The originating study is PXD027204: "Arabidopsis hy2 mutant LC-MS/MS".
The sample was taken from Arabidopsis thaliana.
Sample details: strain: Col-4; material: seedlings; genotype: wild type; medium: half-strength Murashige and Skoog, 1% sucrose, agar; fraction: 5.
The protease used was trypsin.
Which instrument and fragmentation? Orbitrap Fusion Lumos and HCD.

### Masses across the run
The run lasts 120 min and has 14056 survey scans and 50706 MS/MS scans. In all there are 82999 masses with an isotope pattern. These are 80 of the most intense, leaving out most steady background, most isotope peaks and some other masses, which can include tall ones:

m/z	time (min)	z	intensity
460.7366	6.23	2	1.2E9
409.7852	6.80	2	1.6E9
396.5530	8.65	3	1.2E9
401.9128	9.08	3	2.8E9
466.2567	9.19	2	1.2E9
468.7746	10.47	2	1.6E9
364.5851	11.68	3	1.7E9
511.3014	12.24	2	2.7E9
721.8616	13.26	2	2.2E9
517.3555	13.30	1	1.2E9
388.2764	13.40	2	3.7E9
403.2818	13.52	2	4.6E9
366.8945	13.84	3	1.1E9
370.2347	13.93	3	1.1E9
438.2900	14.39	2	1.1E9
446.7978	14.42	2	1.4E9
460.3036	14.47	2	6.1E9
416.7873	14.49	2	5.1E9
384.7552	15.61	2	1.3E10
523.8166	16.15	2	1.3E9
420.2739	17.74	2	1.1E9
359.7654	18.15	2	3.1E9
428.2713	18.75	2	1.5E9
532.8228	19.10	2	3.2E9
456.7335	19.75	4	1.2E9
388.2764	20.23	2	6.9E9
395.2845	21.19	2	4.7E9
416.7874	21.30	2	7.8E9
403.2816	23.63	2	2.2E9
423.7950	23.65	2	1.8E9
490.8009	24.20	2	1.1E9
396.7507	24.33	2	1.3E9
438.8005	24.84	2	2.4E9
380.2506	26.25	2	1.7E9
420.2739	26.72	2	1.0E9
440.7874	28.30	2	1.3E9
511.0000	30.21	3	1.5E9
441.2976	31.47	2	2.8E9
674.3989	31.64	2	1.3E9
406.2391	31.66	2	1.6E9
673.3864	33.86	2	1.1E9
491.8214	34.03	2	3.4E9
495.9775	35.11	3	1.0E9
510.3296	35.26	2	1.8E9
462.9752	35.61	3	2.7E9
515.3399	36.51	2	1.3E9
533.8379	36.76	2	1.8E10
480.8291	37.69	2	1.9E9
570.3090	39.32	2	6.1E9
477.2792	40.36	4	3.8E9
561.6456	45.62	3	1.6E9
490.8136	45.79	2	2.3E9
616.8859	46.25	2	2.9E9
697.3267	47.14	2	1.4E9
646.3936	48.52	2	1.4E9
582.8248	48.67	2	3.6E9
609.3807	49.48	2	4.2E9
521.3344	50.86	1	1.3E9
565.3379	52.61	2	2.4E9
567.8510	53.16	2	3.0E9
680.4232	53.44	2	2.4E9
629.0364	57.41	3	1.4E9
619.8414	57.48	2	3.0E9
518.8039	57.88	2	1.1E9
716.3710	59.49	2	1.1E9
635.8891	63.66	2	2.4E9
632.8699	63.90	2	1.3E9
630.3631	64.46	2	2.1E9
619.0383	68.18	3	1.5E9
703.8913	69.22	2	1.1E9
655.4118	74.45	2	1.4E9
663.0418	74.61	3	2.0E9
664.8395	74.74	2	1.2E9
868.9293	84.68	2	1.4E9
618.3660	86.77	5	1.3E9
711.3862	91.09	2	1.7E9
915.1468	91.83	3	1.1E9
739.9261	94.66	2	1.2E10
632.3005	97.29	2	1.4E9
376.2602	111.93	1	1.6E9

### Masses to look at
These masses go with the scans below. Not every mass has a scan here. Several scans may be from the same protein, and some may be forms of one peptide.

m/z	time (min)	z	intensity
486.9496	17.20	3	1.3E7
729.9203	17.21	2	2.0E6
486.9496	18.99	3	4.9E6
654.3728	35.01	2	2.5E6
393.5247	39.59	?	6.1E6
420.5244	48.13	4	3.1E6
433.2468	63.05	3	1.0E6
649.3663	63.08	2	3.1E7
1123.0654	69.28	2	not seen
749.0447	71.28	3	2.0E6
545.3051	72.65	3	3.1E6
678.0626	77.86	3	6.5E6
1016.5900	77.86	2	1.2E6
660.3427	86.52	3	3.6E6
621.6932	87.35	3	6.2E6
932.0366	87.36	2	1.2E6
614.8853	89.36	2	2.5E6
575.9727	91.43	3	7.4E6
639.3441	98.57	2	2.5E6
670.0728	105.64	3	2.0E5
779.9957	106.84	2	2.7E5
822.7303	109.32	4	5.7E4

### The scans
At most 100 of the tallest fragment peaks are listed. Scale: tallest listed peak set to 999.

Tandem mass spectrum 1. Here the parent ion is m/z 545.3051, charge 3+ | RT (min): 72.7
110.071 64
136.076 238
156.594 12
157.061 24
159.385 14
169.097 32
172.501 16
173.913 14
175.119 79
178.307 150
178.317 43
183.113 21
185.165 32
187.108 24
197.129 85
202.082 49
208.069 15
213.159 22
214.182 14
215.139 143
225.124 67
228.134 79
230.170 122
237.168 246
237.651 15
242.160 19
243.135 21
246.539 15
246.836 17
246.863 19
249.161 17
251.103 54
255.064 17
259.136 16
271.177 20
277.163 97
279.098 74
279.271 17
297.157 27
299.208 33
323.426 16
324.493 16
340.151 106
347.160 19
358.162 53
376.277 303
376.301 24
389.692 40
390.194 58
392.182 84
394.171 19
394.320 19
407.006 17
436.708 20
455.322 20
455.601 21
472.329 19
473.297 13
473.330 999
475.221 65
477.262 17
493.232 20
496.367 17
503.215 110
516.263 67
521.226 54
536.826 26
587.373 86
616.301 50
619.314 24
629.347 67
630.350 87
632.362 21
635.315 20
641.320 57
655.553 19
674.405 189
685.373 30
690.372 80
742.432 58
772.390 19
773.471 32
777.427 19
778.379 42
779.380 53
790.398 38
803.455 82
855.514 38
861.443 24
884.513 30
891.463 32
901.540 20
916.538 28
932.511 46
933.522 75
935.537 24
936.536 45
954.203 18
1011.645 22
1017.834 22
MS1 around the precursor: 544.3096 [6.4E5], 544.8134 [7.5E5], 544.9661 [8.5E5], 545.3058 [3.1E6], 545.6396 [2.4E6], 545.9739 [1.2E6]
Assignments: 376.277 [y1], 473.330 [y2], 237.168 [y2^2], 587.373 [y3], 674.405 [y4], 773.471 [y5], 901.540 [y7], 243.135 [b2], 358.162 [b3], 521.226 [b4], 790.398 [b7], 861.443 [b8], 455.322 [y2-18], 884.513 [y7-17], 225.124 [b2-18], 340.151 [b3-18], 503.215 [b4-18], 616.301 [b5-18], 772.390 [b7-18], 215.139 [a2], 493.232 [a4], 169.097 [int. VS-18], 185.165 [int. LV-28], 187.108 [int. VS], 202.082 [int. SN], 213.159 [int. LV], 228.134 [int. VGA], 251.103 [int. DY-28], 279.098 [int. DY], 392.182 [int. LDY], 136.076 [imm(Y)], 230.170 [cleaved tag]
Putative peptide: ELDYLVGAVSNPK(tmt) (firm, 99%)

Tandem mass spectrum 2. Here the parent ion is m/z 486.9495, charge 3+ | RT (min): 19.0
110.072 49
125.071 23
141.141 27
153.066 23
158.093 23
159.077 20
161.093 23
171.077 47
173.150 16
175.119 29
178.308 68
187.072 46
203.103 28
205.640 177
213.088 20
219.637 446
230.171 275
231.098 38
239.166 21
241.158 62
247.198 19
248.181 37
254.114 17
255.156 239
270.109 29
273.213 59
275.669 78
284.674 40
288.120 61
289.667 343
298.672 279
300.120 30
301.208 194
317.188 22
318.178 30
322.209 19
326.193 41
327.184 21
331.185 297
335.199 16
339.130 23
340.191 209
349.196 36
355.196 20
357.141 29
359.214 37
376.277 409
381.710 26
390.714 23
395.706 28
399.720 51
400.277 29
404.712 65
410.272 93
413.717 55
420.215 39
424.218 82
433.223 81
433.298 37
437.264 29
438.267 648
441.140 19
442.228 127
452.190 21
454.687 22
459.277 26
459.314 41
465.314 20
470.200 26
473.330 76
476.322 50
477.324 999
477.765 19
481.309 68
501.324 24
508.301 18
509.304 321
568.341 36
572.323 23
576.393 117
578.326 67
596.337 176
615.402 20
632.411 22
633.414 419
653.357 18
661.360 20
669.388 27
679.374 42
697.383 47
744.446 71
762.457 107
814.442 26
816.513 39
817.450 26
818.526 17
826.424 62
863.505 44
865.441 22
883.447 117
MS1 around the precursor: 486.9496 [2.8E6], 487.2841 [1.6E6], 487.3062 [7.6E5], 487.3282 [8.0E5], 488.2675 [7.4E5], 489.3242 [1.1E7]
Assignments: 376.277 [y1], 477.324 [y2], 239.166 [y2^2], 576.393 [y3], 633.414 [y4], 762.457 [y5], 863.505 [y6], 301.208 [b1], 438.267 [b2], 219.637 [b2^2], 509.304 [b3], 255.156 [b3^2], 596.337 [b4], 298.672 [b4^2], 697.383 [b5], 349.196 [b5^2], 826.424 [b6], 413.717 [b6^2], 883.447 [b7], 442.228 [b7^2], 459.314 [y2-18], 615.402 [y4-18], 744.446 [y5-18], 578.326 [b4-18], 289.667 [b4-18^2], 679.374 [b5-18], 340.191 [b5-18^2], 404.712 [b6-18^2], 865.441 [b7-18], 433.223 [b7-18^2], 273.213 [a1], 410.272 [a2], 481.309 [a3], 568.341 [a4], 669.388 [a5], 159.077 [int. AS], 187.072 [int. EG], 203.103 [int. TE-28], 213.088 [int. TE-18], 231.098 [int. TE], 270.109 [int. TEG-18], 288.120 [int. TEG], 110.072 [imm(H)], 230.171 [cleaved tag]
Putative peptide: (tmt)-AHASTEGVTK(tmt) (firm, 99%)

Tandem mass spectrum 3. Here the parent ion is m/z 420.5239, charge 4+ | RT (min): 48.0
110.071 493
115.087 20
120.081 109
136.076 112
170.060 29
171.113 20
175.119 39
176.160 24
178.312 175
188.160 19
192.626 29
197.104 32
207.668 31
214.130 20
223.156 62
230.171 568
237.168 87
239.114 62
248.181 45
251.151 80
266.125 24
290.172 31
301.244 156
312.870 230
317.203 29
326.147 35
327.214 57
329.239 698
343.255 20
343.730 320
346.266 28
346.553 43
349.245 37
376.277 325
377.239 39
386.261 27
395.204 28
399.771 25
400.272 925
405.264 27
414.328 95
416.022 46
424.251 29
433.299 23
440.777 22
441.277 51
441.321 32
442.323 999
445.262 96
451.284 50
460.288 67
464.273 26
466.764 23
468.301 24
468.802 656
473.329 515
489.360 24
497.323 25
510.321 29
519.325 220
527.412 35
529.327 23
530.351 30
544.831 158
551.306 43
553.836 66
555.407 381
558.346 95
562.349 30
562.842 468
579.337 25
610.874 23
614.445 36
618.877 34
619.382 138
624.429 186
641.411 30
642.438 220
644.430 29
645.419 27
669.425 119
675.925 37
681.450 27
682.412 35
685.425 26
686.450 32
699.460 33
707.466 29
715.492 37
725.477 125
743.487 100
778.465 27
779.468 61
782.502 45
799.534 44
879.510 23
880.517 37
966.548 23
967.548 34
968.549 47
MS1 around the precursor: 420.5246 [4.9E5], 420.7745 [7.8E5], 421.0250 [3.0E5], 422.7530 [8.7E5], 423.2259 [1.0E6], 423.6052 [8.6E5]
Assignments: 376.277 [y1], 473.329 [y2], 237.168 [y2^2], 686.450 [y4], 343.730 [y4^2], 799.534 [y5], 400.272 [y5^2], 468.802 [y6^2], 312.870 [y6^3], 519.325 [y7^2], 346.553 [y7^3], 562.842 [y8^2], 619.382 [y9^2], 675.925 [y10^2], 329.239 [b1], 442.323 [b2], 555.407 [b3], 642.438 [b4], 743.487 [b5], 440.777 [b6^2], 497.323 [b7^2], 669.425 [y4-17], 782.502 [y5-17], 460.288 [y6-17^2], 510.321 [y7-18^2], 553.836 [y8-18^2], 610.874 [y9-17^2], 624.429 [b4-18], 725.477 [b5-18], 301.244 [a1], 414.328 [a2], 527.412 [a3], 614.445 [a4], 715.492 [a5], 416.022 [parent-18^4], 171.113 [int. LG], 214.130 [int. GR], 223.156 [int. HL-28], 239.114 [int. TH], 251.151 [int. HL], 326.147 [int. STH], 327.214 [int. LGR], 464.273 [int. HLGR], 110.071 [imm(H)], 230.171 [cleaved tag]
Putative peptide: (tmt)-VILSTHLGRPK(tmt) (firm, 99%)

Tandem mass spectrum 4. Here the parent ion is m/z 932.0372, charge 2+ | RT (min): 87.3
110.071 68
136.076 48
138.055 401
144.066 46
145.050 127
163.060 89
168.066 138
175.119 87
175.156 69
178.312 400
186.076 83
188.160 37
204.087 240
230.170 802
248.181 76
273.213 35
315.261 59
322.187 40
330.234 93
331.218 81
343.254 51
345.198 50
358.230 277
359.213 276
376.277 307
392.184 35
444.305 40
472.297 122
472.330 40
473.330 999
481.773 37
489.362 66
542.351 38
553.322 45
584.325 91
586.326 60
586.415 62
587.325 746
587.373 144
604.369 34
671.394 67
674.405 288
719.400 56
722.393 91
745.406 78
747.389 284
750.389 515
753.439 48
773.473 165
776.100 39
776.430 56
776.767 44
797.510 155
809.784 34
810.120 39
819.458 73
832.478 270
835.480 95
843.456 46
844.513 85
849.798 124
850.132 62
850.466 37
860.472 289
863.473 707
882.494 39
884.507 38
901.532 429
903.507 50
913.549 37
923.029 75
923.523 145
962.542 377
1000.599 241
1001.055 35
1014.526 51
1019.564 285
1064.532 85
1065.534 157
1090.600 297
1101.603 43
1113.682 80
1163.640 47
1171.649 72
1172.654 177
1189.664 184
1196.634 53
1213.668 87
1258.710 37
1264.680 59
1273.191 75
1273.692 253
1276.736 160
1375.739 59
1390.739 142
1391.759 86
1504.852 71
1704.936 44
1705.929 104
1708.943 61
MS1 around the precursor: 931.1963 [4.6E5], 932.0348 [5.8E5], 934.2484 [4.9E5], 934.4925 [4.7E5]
Relative to scan 1, the neutral mass is about 229.17 Da heavier. The peaks in common include that scan's y1, y2, y3, y4, y5 and y7. Moved by the same mass: that scan's b2 to 472.297, b3 to 587.325, b4 to 750.389, b7 to 1019.564, b8 to 1090.600.
Assignments: 376.277 [y1], 473.330 [y2], 587.373 [y3], 674.405 [y4], 773.473 [y5], 844.513 [y6], 901.532 [y7], 1000.599 [y8], 1113.682 [y9], 1504.852 [y12], 359.213 [b1], 472.297 [b2], 587.325 [b3], 750.389 [b4], 863.473 [b5], 962.542 [b6], 1019.564 [b7], 1090.600 [b8], 1189.664 [b9], 1390.739 [b11], 884.507 [y7-17], 1171.649 [b9-18], 331.218 [a1], 444.305 [a2], 722.393 [a4], 835.480 [a5], 923.029 [parent-18^2], 923.523 [parent-17^2], 392.184 [int. LDY], 136.076 [imm(Y)], 230.170 [cleaved tag]
Putative peptide: (tmt)-ELDYLVGAVSNPK(tmt) (firm, 99%)

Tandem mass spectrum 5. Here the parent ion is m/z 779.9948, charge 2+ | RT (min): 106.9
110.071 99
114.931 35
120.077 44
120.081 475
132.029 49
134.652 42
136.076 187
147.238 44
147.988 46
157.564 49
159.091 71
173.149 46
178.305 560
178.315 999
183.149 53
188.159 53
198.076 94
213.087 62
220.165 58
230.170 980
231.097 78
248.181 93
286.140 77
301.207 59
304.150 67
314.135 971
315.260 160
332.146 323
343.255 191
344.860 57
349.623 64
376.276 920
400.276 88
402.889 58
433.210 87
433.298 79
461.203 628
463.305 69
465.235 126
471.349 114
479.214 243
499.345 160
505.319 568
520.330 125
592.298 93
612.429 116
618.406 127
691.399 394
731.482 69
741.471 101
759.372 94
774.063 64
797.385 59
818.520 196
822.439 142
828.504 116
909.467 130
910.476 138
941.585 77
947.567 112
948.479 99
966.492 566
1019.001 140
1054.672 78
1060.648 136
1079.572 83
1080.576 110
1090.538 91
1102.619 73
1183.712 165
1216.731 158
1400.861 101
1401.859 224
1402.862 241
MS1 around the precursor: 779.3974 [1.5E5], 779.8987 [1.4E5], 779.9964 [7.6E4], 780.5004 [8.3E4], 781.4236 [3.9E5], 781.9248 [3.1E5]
Assignments: 376.276 [y1], 505.319 [y2], 618.406 [y3], 731.482 [y4], 818.520 [y5], 947.567 [y6], 1060.648 [y7], 1216.731 [y9], 343.255 [b1], 400.276 [b2], 499.345 [b3], 612.429 [b4], 741.471 [b5], 828.504 [b6], 941.585 [b7], 1054.672 [b8], 1183.712 [b9], 315.260 [a1], 471.349 [a3], 230.170 [cleaved tag]
Putative peptide: (tmt)-IGVIESLLEK(tmt) (firm, 99%)

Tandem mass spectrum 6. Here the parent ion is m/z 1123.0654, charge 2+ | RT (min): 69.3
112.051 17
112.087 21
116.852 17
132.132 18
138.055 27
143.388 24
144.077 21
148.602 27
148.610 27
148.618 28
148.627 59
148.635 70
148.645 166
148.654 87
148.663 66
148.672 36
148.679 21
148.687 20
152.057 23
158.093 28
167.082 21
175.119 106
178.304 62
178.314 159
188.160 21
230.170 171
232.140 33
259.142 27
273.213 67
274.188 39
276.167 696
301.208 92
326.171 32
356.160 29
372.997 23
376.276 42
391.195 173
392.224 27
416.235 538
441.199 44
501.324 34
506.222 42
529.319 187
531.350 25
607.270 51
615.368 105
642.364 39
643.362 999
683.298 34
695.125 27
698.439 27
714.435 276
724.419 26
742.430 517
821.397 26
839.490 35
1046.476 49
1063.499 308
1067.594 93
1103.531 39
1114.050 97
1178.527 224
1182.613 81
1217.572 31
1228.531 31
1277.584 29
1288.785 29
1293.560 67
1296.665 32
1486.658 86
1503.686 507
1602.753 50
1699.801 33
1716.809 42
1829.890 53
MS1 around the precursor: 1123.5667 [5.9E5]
Assignments: 175.119 [y1], 276.167 [y2], 391.195 [y3], 506.222 [y4], 607.270 [y5], 821.397 [y7], 1063.499 [y9], 1178.527 [y10], 1293.560 [y11], 1503.686 [y13], 1602.753 [y14], 1716.809 [y15], 1829.890 [y16], 301.208 [b1], 416.235 [b2], 529.319 [b3], 643.362 [b4], 742.430 [b5], 839.490 [b6], 1067.594 [b8], 1182.613 [b9], 1296.665 [b10], 158.093 [y1-17], 259.142 [y2-17], 1046.476 [y9-17], 1486.658 [y13-17], 724.419 [b5-18], 273.213 [a1], 501.324 [a3], 615.368 [a4], 714.435 [a5], 1114.050 [parent-18^2], 326.171 [int. PLD], 441.199 [int. PLDD], 683.298 [int. PLDDNQ], 112.087 [imm(R-17)], 230.170 [cleaved tag]
Putative peptide: (tmt)-ADLNVPLDDNQTITDDTR (firm, 99%)

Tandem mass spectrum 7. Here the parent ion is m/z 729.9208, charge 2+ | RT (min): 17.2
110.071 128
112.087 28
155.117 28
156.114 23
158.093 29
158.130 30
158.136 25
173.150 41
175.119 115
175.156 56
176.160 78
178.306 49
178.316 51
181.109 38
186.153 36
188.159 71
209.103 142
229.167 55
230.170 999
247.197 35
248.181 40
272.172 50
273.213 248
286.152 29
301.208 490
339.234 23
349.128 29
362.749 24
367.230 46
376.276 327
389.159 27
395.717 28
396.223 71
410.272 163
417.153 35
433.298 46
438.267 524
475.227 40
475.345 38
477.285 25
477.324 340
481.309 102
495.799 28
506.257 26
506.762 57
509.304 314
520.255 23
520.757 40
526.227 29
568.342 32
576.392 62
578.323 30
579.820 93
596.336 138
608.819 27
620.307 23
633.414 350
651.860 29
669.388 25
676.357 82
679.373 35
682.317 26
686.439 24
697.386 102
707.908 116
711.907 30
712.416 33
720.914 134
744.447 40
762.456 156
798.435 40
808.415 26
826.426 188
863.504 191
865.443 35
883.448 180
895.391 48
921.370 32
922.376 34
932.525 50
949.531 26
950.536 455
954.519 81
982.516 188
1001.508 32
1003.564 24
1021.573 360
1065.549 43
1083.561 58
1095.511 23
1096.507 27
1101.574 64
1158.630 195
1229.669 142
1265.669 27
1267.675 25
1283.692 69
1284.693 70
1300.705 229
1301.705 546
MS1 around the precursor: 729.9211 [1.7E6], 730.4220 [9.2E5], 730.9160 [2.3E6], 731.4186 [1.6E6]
The same neutral mass as scan 2, at another charge, but 2 min earlier. Shared peaks include that scan's b6, b7, y1, y2, y3, y4, y5 and y6.
Assignments: 376.276 [y1], 477.324 [y2], 576.392 [y3], 633.414 [y4], 762.456 [y5], 863.504 [y6], 950.536 [y7], 1021.573 [y8], 1158.630 [y9], 579.820 [y9^2], 301.208 [b1], 438.267 [b2], 509.304 [b3], 596.336 [b4], 697.386 [b5], 826.426 [b6], 883.448 [b7], 982.516 [b8], 1083.561 [b9], 744.447 [y5-18], 932.525 [y7-18], 1003.564 [y8-18], 578.323 [b4-18], 679.373 [b5-18], 808.415 [b6-18], 865.443 [b7-18], 1065.549 [b9-18], 273.213 [a1], 410.272 [a2], 481.309 [a3], 568.342 [a4], 669.388 [a5], 798.435 [a6], 954.519 [a8], 720.914 [parent-18^2], 181.109 [int. HA-28], 209.103 [int. HA], 110.071 [imm(H)], 230.170 [cleaved tag]
Putative peptide: (tmt)-AHASTEGVTK(tmt) (firm, 99%)

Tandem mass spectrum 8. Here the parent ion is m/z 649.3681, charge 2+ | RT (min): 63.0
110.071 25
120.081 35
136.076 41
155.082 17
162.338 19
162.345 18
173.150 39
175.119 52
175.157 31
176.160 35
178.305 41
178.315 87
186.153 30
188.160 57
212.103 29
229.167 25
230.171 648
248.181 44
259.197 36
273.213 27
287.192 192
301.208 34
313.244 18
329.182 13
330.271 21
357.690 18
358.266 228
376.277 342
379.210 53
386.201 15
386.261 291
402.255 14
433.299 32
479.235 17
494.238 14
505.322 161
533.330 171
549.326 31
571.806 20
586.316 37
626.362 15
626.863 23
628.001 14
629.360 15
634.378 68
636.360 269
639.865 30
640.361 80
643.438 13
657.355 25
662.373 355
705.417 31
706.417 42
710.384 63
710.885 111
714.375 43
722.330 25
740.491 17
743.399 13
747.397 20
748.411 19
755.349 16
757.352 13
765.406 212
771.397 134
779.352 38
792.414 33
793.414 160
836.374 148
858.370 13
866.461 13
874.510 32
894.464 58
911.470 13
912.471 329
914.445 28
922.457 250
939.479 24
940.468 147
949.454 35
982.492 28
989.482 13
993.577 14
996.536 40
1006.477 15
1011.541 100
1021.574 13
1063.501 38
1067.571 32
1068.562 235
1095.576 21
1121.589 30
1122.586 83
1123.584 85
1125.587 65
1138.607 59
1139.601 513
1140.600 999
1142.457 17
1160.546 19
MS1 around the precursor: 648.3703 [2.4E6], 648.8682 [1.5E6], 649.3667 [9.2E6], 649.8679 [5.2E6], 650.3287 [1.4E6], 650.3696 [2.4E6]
Assignments: 376.277 [y1], 505.322 [y2], 636.360 [y3], 765.406 [y4], 912.471 [y5], 1011.541 [y6], 287.192 [b1], 386.261 [b2], 533.330 [b3], 662.373 [b4], 793.414 [b5], 922.457 [b6], 747.397 [y4-18], 894.464 [y5-18], 259.197 [a1], 358.266 [a2], 634.378 [a4], 640.361 [parent-18^2], 120.081 [imm(F)], 230.171 [cleaved tag]
Putative peptide: (tmt)-GVFEMEK(tmt) (firm, 99%)

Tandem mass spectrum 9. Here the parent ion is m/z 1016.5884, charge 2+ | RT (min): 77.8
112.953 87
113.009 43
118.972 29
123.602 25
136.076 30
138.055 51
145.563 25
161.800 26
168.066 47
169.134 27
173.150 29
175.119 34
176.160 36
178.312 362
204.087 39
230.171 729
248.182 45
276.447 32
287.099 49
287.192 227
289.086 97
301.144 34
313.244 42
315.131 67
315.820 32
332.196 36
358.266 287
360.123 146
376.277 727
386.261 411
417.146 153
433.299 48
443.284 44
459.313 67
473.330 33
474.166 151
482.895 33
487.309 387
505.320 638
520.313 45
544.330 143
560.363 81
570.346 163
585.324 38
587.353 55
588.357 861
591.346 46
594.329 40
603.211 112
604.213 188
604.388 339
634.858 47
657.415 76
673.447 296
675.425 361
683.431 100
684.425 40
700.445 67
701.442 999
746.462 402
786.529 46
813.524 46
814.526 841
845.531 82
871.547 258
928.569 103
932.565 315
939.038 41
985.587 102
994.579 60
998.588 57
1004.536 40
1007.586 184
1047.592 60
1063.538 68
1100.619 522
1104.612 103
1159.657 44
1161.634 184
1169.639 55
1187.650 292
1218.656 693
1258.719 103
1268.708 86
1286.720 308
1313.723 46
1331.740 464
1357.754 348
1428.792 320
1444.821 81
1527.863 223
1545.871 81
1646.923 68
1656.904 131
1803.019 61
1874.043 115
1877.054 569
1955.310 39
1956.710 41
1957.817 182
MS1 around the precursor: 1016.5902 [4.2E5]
Assignments: 376.277 [y1], 505.320 [y2], 604.388 [y3], 675.425 [y4], 746.462 [y5], 845.531 [y6], 932.565 [y7], 1047.592 [y8], 1104.612 [y9], 1161.634 [y10], 1218.656 [y11], 1331.740 [y12], 1444.821 [y13], 1545.871 [y14], 1646.923 [y15], 287.192 [b1], 386.261 [b2], 487.309 [b3], 588.357 [b4], 701.442 [b5], 814.526 [b6], 871.547 [b7], 928.569 [b8], 985.587 [b9], 1100.619 [b10], 1187.650 [b11], 1286.720 [b12], 1357.754 [b13], 1428.792 [b14], 1527.863 [b15], 1656.904 [b16], 657.415 [y4-18], 1313.723 [y12-18], 570.346 [b4-18], 683.431 [b5-18], 1169.639 [b11-18], 1268.708 [b12-18], 358.266 [a2], 459.313 [a3], 560.363 [a4], 673.447 [a5], 786.529 [a6], 1159.657 [a11], 1258.719 [a12], 1007.586 [parent-18^2], 287.099 [int. GGGD], 230.171 [cleaved tag]
Putative peptide: (tmt)-GVTTIIGGGDSVAAVEK(tmt) (firm, 99%)

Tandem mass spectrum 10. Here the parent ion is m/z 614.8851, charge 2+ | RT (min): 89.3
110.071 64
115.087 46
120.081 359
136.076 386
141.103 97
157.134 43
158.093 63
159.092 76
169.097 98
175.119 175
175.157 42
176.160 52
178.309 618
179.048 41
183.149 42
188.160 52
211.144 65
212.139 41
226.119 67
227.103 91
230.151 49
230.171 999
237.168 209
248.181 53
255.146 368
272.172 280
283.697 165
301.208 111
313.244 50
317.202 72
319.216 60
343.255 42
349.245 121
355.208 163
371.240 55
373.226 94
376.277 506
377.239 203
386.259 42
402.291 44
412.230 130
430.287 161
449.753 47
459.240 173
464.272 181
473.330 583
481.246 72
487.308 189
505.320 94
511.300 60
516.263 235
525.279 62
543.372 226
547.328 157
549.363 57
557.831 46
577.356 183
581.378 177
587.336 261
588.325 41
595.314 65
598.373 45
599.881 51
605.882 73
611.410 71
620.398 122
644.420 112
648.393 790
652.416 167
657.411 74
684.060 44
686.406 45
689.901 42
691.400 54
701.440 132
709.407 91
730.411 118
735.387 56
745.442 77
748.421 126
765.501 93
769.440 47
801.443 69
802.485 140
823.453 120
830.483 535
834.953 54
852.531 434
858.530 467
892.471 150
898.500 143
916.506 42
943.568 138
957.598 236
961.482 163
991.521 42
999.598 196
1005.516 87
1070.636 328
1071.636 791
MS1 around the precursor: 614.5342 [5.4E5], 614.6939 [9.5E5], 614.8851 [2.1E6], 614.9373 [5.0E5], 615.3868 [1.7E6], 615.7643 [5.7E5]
Assignments: 175.119 [y1], 272.172 [y2], 371.240 [y3], 581.378 [y5], 652.416 [y6], 765.501 [y7], 852.531 [y8], 377.239 [b1], 464.272 [b2], 577.356 [b3], 648.393 [b4], 745.442 [b5], 858.530 [b6], 957.598 [b7], 158.093 [y1-17], 255.146 [y2-17], 349.245 [a1], 549.363 [a3], 620.398 [a4], 605.882 [parent-18^2], 120.081 [imm(F)], 230.171 [cleaved tag]
Putative peptide: (tmt)-FSLAPLVPR (firm, 99%)

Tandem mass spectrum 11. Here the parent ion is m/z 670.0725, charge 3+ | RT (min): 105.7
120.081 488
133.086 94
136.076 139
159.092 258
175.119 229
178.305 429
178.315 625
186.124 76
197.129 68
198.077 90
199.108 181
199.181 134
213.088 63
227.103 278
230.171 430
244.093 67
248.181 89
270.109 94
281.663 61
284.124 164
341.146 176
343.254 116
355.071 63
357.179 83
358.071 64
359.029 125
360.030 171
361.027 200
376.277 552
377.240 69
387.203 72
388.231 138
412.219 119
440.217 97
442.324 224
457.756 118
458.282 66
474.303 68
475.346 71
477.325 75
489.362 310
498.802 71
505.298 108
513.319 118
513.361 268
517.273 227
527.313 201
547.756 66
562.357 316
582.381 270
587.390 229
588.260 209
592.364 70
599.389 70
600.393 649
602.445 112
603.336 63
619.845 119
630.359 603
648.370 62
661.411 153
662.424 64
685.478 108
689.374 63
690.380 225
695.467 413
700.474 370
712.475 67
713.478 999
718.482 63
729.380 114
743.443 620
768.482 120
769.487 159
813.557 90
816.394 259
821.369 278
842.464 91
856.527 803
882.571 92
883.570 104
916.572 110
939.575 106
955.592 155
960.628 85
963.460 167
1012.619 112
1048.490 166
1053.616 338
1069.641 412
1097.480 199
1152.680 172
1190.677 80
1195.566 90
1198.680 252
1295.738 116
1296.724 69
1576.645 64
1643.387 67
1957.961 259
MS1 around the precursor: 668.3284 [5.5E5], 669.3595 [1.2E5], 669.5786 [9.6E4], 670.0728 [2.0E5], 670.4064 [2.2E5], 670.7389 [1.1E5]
Assignments: 175.119 [y1], 388.231 [y3], 517.273 [y4], 630.359 [y5], 743.443 [y6], 856.527 [y7], 955.592 [y8], 1012.619 [y9], 1069.641 [y10], 1198.680 [y11], 1295.738 [y12], 648.370 [y12^2], 343.254 [b1], 442.324 [b2], 513.361 [b3], 600.393 [b4], 713.478 [b5], 939.575 [b7], 1053.616 [b9], 1152.680 [b10], 582.381 [b4-18], 695.467 [b5-18], 685.478 [a5], 244.093 [int. EGG], 284.124 [int. PEG], 341.146 [int. PEGG], 357.179 [int. LEN], 440.217 [int. PEGGV], 230.171 [cleaved tag]
Putative peptide: (tmt)-LVASLPEGGVLLLENVR (firm, 99%)

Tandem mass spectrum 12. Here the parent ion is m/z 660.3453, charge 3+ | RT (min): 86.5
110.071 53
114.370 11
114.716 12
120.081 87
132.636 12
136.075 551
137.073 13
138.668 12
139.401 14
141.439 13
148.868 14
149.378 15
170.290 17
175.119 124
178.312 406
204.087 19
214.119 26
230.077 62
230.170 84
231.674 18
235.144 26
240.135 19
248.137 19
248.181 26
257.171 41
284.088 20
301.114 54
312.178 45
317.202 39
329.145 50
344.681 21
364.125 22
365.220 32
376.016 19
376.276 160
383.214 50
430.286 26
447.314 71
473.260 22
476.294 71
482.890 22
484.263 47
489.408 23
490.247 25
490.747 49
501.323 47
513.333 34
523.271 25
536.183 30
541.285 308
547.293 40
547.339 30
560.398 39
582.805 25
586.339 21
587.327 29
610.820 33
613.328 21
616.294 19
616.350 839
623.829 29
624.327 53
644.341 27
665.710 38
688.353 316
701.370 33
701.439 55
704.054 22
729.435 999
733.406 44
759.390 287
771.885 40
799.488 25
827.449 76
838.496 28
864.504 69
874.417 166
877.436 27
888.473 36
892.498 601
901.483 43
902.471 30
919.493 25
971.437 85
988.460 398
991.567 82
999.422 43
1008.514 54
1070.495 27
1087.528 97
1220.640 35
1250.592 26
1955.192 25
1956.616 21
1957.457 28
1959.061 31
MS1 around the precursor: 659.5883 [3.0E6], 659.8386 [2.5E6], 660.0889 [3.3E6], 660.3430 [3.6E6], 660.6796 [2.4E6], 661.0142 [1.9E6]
Assignments: 175.119 [y1], 312.178 [y2], 383.214 [y3], 484.263 [y4], 541.285 [y5], 688.353 [y6], 344.681 [y6^2], 759.390 [y7], 874.417 [y8], 988.460 [y9], 1087.528 [y10], 1250.592 [y11], 317.202 [b1], 430.286 [b2], 501.323 [b3], 616.350 [b4], 729.435 [b5], 892.498 [b6], 991.567 [b7], 1220.640 [b9], 523.271 [y5-18], 971.437 [y9-17], 1070.495 [y10-17], 701.439 [a5], 864.504 [a6], 214.119 [int. VN], 230.077 [int. ND], 301.114 [int. NDA], 329.145 [int. VND], 110.071 [imm(H)], 120.081 [imm(F)], 136.075 [imm(Y)], 230.170 [cleaved tag]
Putative peptide: (tmt)-SLADLYVNDAFGTAHR (firm, 99%)

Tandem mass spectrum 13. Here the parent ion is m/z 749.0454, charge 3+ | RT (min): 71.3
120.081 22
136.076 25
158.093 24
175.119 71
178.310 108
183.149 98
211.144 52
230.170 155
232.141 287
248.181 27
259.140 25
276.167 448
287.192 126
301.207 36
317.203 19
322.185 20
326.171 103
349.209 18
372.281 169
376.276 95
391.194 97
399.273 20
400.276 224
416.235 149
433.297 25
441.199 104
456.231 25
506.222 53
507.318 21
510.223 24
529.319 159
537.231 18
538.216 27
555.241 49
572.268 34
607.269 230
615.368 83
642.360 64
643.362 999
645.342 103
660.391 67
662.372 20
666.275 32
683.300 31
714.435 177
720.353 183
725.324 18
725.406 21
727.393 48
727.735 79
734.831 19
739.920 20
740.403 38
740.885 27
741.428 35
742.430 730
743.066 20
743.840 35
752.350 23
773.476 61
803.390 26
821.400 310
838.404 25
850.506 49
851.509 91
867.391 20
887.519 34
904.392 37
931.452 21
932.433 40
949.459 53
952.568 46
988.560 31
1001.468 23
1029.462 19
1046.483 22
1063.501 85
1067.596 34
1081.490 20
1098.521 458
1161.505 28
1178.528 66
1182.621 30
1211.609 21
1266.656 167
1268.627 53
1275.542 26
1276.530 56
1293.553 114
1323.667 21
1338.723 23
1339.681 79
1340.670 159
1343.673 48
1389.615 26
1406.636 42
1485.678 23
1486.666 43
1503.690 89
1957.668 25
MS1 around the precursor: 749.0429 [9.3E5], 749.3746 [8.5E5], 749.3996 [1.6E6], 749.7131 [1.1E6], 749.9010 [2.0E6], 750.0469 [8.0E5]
The same neutral mass as scan 6, at another charge, but 2 min later. Shared peaks include that scan's y3, y4, y5, y7, y9, y10, y11 and y13.
Assignments: 175.119 [y1], 276.167 [y2], 391.194 [y3], 506.222 [y4], 607.269 [y5], 720.353 [y6], 821.400 [y7], 949.459 [y8], 1063.501 [y9], 1178.528 [y10], 1293.553 [y11], 1406.636 [y12], 1503.690 [y13], 752.350 [y13^2], 301.207 [b1], 416.235 [b2], 529.319 [b3], 643.362 [b4], 742.430 [b5], 952.568 [b7], 1067.596 [b8], 1182.621 [b9], 158.093 [y1-17], 259.140 [y2-17], 803.390 [y7-18], 931.452 [y8-18], 932.433 [y8-17], 1046.483 [y9-17], 1161.505 [y10-17], 1275.542 [y11-18], 1276.530 [y11-17], 1389.615 [y12-17], 1485.678 [y13-18], 1486.666 [y13-17], 743.840 [y13-17^2], 725.406 [b5-17], 615.368 [a4], 714.435 [a5], 183.149 [int. PL-28], 211.144 [int. PL], 326.171 [int. PLD], 441.199 [int. PLDD], 555.241 [int. PLDDN], 683.300 [int. PLDDNQ], 230.170 [cleaved tag]
Putative peptide: (tmt)-ADLNVPLDDNQTITDDTR (firm, 99%)
Likely interfering peptide: (tmt)-GIPYLNTYDGR (2+, m/z 749.40): 232.141 [y2], 400.276 [b2], 660.391 [b4], 725.324 [y6], 773.476 [b5], 838.404 [y7], 887.519 [b6], 1001.468 [y8], 1098.521 [y9], 1211.609 [y10], 1266.656 [b9]

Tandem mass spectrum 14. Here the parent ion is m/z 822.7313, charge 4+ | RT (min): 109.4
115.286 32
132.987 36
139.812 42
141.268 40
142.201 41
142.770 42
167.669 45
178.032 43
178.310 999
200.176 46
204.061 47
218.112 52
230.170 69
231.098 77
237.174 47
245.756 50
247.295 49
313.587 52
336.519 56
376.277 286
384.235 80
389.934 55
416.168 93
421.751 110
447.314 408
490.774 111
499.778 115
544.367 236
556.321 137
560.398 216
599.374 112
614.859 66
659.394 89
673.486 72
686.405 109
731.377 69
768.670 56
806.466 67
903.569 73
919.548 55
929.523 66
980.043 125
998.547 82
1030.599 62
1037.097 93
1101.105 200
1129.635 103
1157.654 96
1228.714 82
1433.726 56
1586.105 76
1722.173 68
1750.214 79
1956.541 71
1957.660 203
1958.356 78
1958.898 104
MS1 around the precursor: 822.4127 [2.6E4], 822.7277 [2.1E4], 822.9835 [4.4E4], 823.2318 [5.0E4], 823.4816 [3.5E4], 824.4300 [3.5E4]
Assignments: 376.277 [y1], 447.314 [y2], 560.398 [y3], 673.486 [y4], 903.569 [y6], 1030.599 [y14^2], 599.374 [b4], 686.405 [b5], 929.523 [b8], 1129.635 [b10], 1228.714 [b11], 980.043 [b15^2], 1101.105 [b17^2], 1157.654 [b18^2], 998.547 [b9-18], 731.377 [int. EEDK(tmt)], 230.170 [cleaved tag]
Putative peptide: (tmt)-AQGLSVGSSLVEEDK(tmt)LELATELLAK(tmt) (firm, 99%)

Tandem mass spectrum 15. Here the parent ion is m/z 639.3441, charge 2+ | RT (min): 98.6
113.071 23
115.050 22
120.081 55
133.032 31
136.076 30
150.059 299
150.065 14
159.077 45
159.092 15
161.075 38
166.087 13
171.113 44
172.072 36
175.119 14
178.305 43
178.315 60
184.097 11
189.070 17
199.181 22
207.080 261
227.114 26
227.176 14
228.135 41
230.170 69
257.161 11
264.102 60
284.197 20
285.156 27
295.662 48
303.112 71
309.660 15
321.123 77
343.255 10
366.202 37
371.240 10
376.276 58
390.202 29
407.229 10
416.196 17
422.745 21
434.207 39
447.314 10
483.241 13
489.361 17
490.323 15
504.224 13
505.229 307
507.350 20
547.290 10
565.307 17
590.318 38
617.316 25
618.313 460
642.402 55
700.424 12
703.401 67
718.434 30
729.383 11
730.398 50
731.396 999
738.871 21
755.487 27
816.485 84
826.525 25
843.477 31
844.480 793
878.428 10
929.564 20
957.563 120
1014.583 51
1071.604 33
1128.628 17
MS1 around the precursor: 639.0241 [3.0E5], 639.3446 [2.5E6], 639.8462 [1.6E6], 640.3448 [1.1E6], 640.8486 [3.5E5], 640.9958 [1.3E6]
Assignments: 150.059 [y1], 207.080 [y2], 264.102 [y3], 321.123 [y4], 434.207 [y5], 547.290 [y6], 390.202 [b1], 505.229 [b2], 618.313 [b3], 731.396 [b4], 844.480 [b5], 957.563 [b6], 1014.583 [b7], 1071.604 [b8], 1128.628 [b9], 189.070 [y2-18], 303.112 [y4-18], 590.318 [a3], 703.401 [a4], 816.485 [a5], 929.564 [a6], 115.050 [int. GG], 171.113 [int. LG], 172.072 [int. GGG], 199.181 [int. IL-28], 227.176 [int. IL], 228.135 [int. LGG], 284.197 [int. LLG], 285.156 [int. LGGG], 230.170 [cleaved tag]
Putative peptide: (tmt)-C(cam)DILLLGGGM (firm, 99%)

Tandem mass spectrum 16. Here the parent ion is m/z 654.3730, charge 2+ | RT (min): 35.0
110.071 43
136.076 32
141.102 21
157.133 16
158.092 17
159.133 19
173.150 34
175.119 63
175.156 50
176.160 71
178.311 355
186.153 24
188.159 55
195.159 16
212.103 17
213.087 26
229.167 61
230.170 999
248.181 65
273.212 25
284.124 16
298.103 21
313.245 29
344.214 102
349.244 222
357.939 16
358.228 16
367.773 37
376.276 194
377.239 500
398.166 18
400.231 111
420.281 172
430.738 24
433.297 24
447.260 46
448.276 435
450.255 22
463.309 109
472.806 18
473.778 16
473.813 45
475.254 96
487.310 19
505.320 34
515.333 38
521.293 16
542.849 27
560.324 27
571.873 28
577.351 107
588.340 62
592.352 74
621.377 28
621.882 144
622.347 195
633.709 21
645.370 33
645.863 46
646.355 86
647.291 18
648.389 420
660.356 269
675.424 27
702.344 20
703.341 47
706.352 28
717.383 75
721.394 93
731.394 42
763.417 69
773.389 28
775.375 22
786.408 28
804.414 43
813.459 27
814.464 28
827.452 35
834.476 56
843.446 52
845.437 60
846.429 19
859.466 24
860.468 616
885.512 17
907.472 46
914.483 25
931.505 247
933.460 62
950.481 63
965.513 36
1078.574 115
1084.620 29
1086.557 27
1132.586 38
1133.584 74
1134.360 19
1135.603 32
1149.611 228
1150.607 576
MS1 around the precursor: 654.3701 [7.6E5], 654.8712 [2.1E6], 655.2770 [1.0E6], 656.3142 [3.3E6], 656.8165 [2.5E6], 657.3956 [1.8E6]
Assignments: 376.276 [y1], 463.309 [y2], 577.351 [y3], 648.389 [y4], 763.417 [y5], 860.468 [y6], 430.738 [y6^2], 931.505 [y7], 377.239 [b1], 448.276 [b2], 660.356 [b4], 731.394 [b5], 845.437 [b6], 560.324 [y3-17], 843.446 [y6-17], 914.483 [y7-17], 349.244 [a1], 420.281 [a2], 645.370 [parent-18^2], 645.863 [parent-17^2], 213.087 [int. PD], 284.124 [int. APD], 398.166 [int. PDAN], 230.170 [cleaved tag]
Putative peptide: (tmt)-FAPDANSK(tmt) (firm, 99%)
Likely interfering peptide: (tmt)-GYALGTDAPGR (2+, m/z 653.85): 175.119 [y1], 400.231 [y4], 450.255 [b2], 521.293 [b3], 786.408 [y8], 907.472 [b7], 1132.586 [b10]

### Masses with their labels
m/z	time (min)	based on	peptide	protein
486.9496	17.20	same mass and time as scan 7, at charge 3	(tmt)-AHASTEGVTK(tmt)	PGK1 (or a close relative)
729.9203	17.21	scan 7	(tmt)-AHASTEGVTK(tmt)	PGK1 (or a close relative)
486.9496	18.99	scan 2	(tmt)-AHASTEGVTK(tmt)	PGK1 (or a close relative)
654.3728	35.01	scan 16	(tmt)-FAPDANSK(tmt)	PGK1 (or a close relative)
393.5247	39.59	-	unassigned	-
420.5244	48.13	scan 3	(tmt)-VILSTHLGRPK(tmt)	PGK1 (or a close relative)
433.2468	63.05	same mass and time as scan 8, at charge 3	(tmt)-GVFEMEK(tmt)	PGK1
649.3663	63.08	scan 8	(tmt)-GVFEMEK(tmt)	PGK1
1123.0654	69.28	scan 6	(tmt)-ADLNVPLDDNQTITDDTR	PGK1
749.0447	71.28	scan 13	(tmt)-ADLNVPLDDNQTITDDTR	PGK1
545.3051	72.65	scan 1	ELDYLVGAVSNPK(tmt)	PGK1 (or a close relative)
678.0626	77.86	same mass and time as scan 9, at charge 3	(tmt)-GVTTIIGGGDSVAAVEK(tmt)	PGK1 (or a close relative)
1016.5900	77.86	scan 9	(tmt)-GVTTIIGGGDSVAAVEK(tmt)	PGK1 (or a close relative)
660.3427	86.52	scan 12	(tmt)-SLADLYVNDAFGTAHR	PGK1 (or a close relative)
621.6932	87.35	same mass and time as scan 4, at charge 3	(tmt)-ELDYLVGAVSNPK(tmt)	PGK1 (or a close relative)
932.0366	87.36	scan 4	(tmt)-ELDYLVGAVSNPK(tmt)	PGK1 (or a close relative)
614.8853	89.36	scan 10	(tmt)-FSLAPLVPR	PGK1 (or a close relative)
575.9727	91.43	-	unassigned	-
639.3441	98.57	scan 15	(tmt)-C(cam)DILLLGGGM	PGK1 (or a close relative)
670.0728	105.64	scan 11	(tmt)-LVASLPEGGVLLLENVR	PGK1 (or a close relative)
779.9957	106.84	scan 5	(tmt)-IGVIESLLEK(tmt)	PGK1 (or a close relative)
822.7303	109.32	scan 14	(tmt)-AQGLSVGSSLVEEDK(tmt)LELATELLAK(tmt)	PGK1

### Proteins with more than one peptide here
- Scans 1, 2, 3, 4, 5, 6, 7, 8, 9, 10, 11, 12, 13, 14, 15 and 16: 13 peptides of Phosphoglycerate kinase 1, chloroplastic (PGK1, Q9LD57). These scans cover residues 99-116, 134-144, 150-158, 181-197, 215-240, 254-266, 282-301, 308-332, 352-359, 400-406 and 425-441 of its 481 residues. 10 of the peptides could also come from a close relative.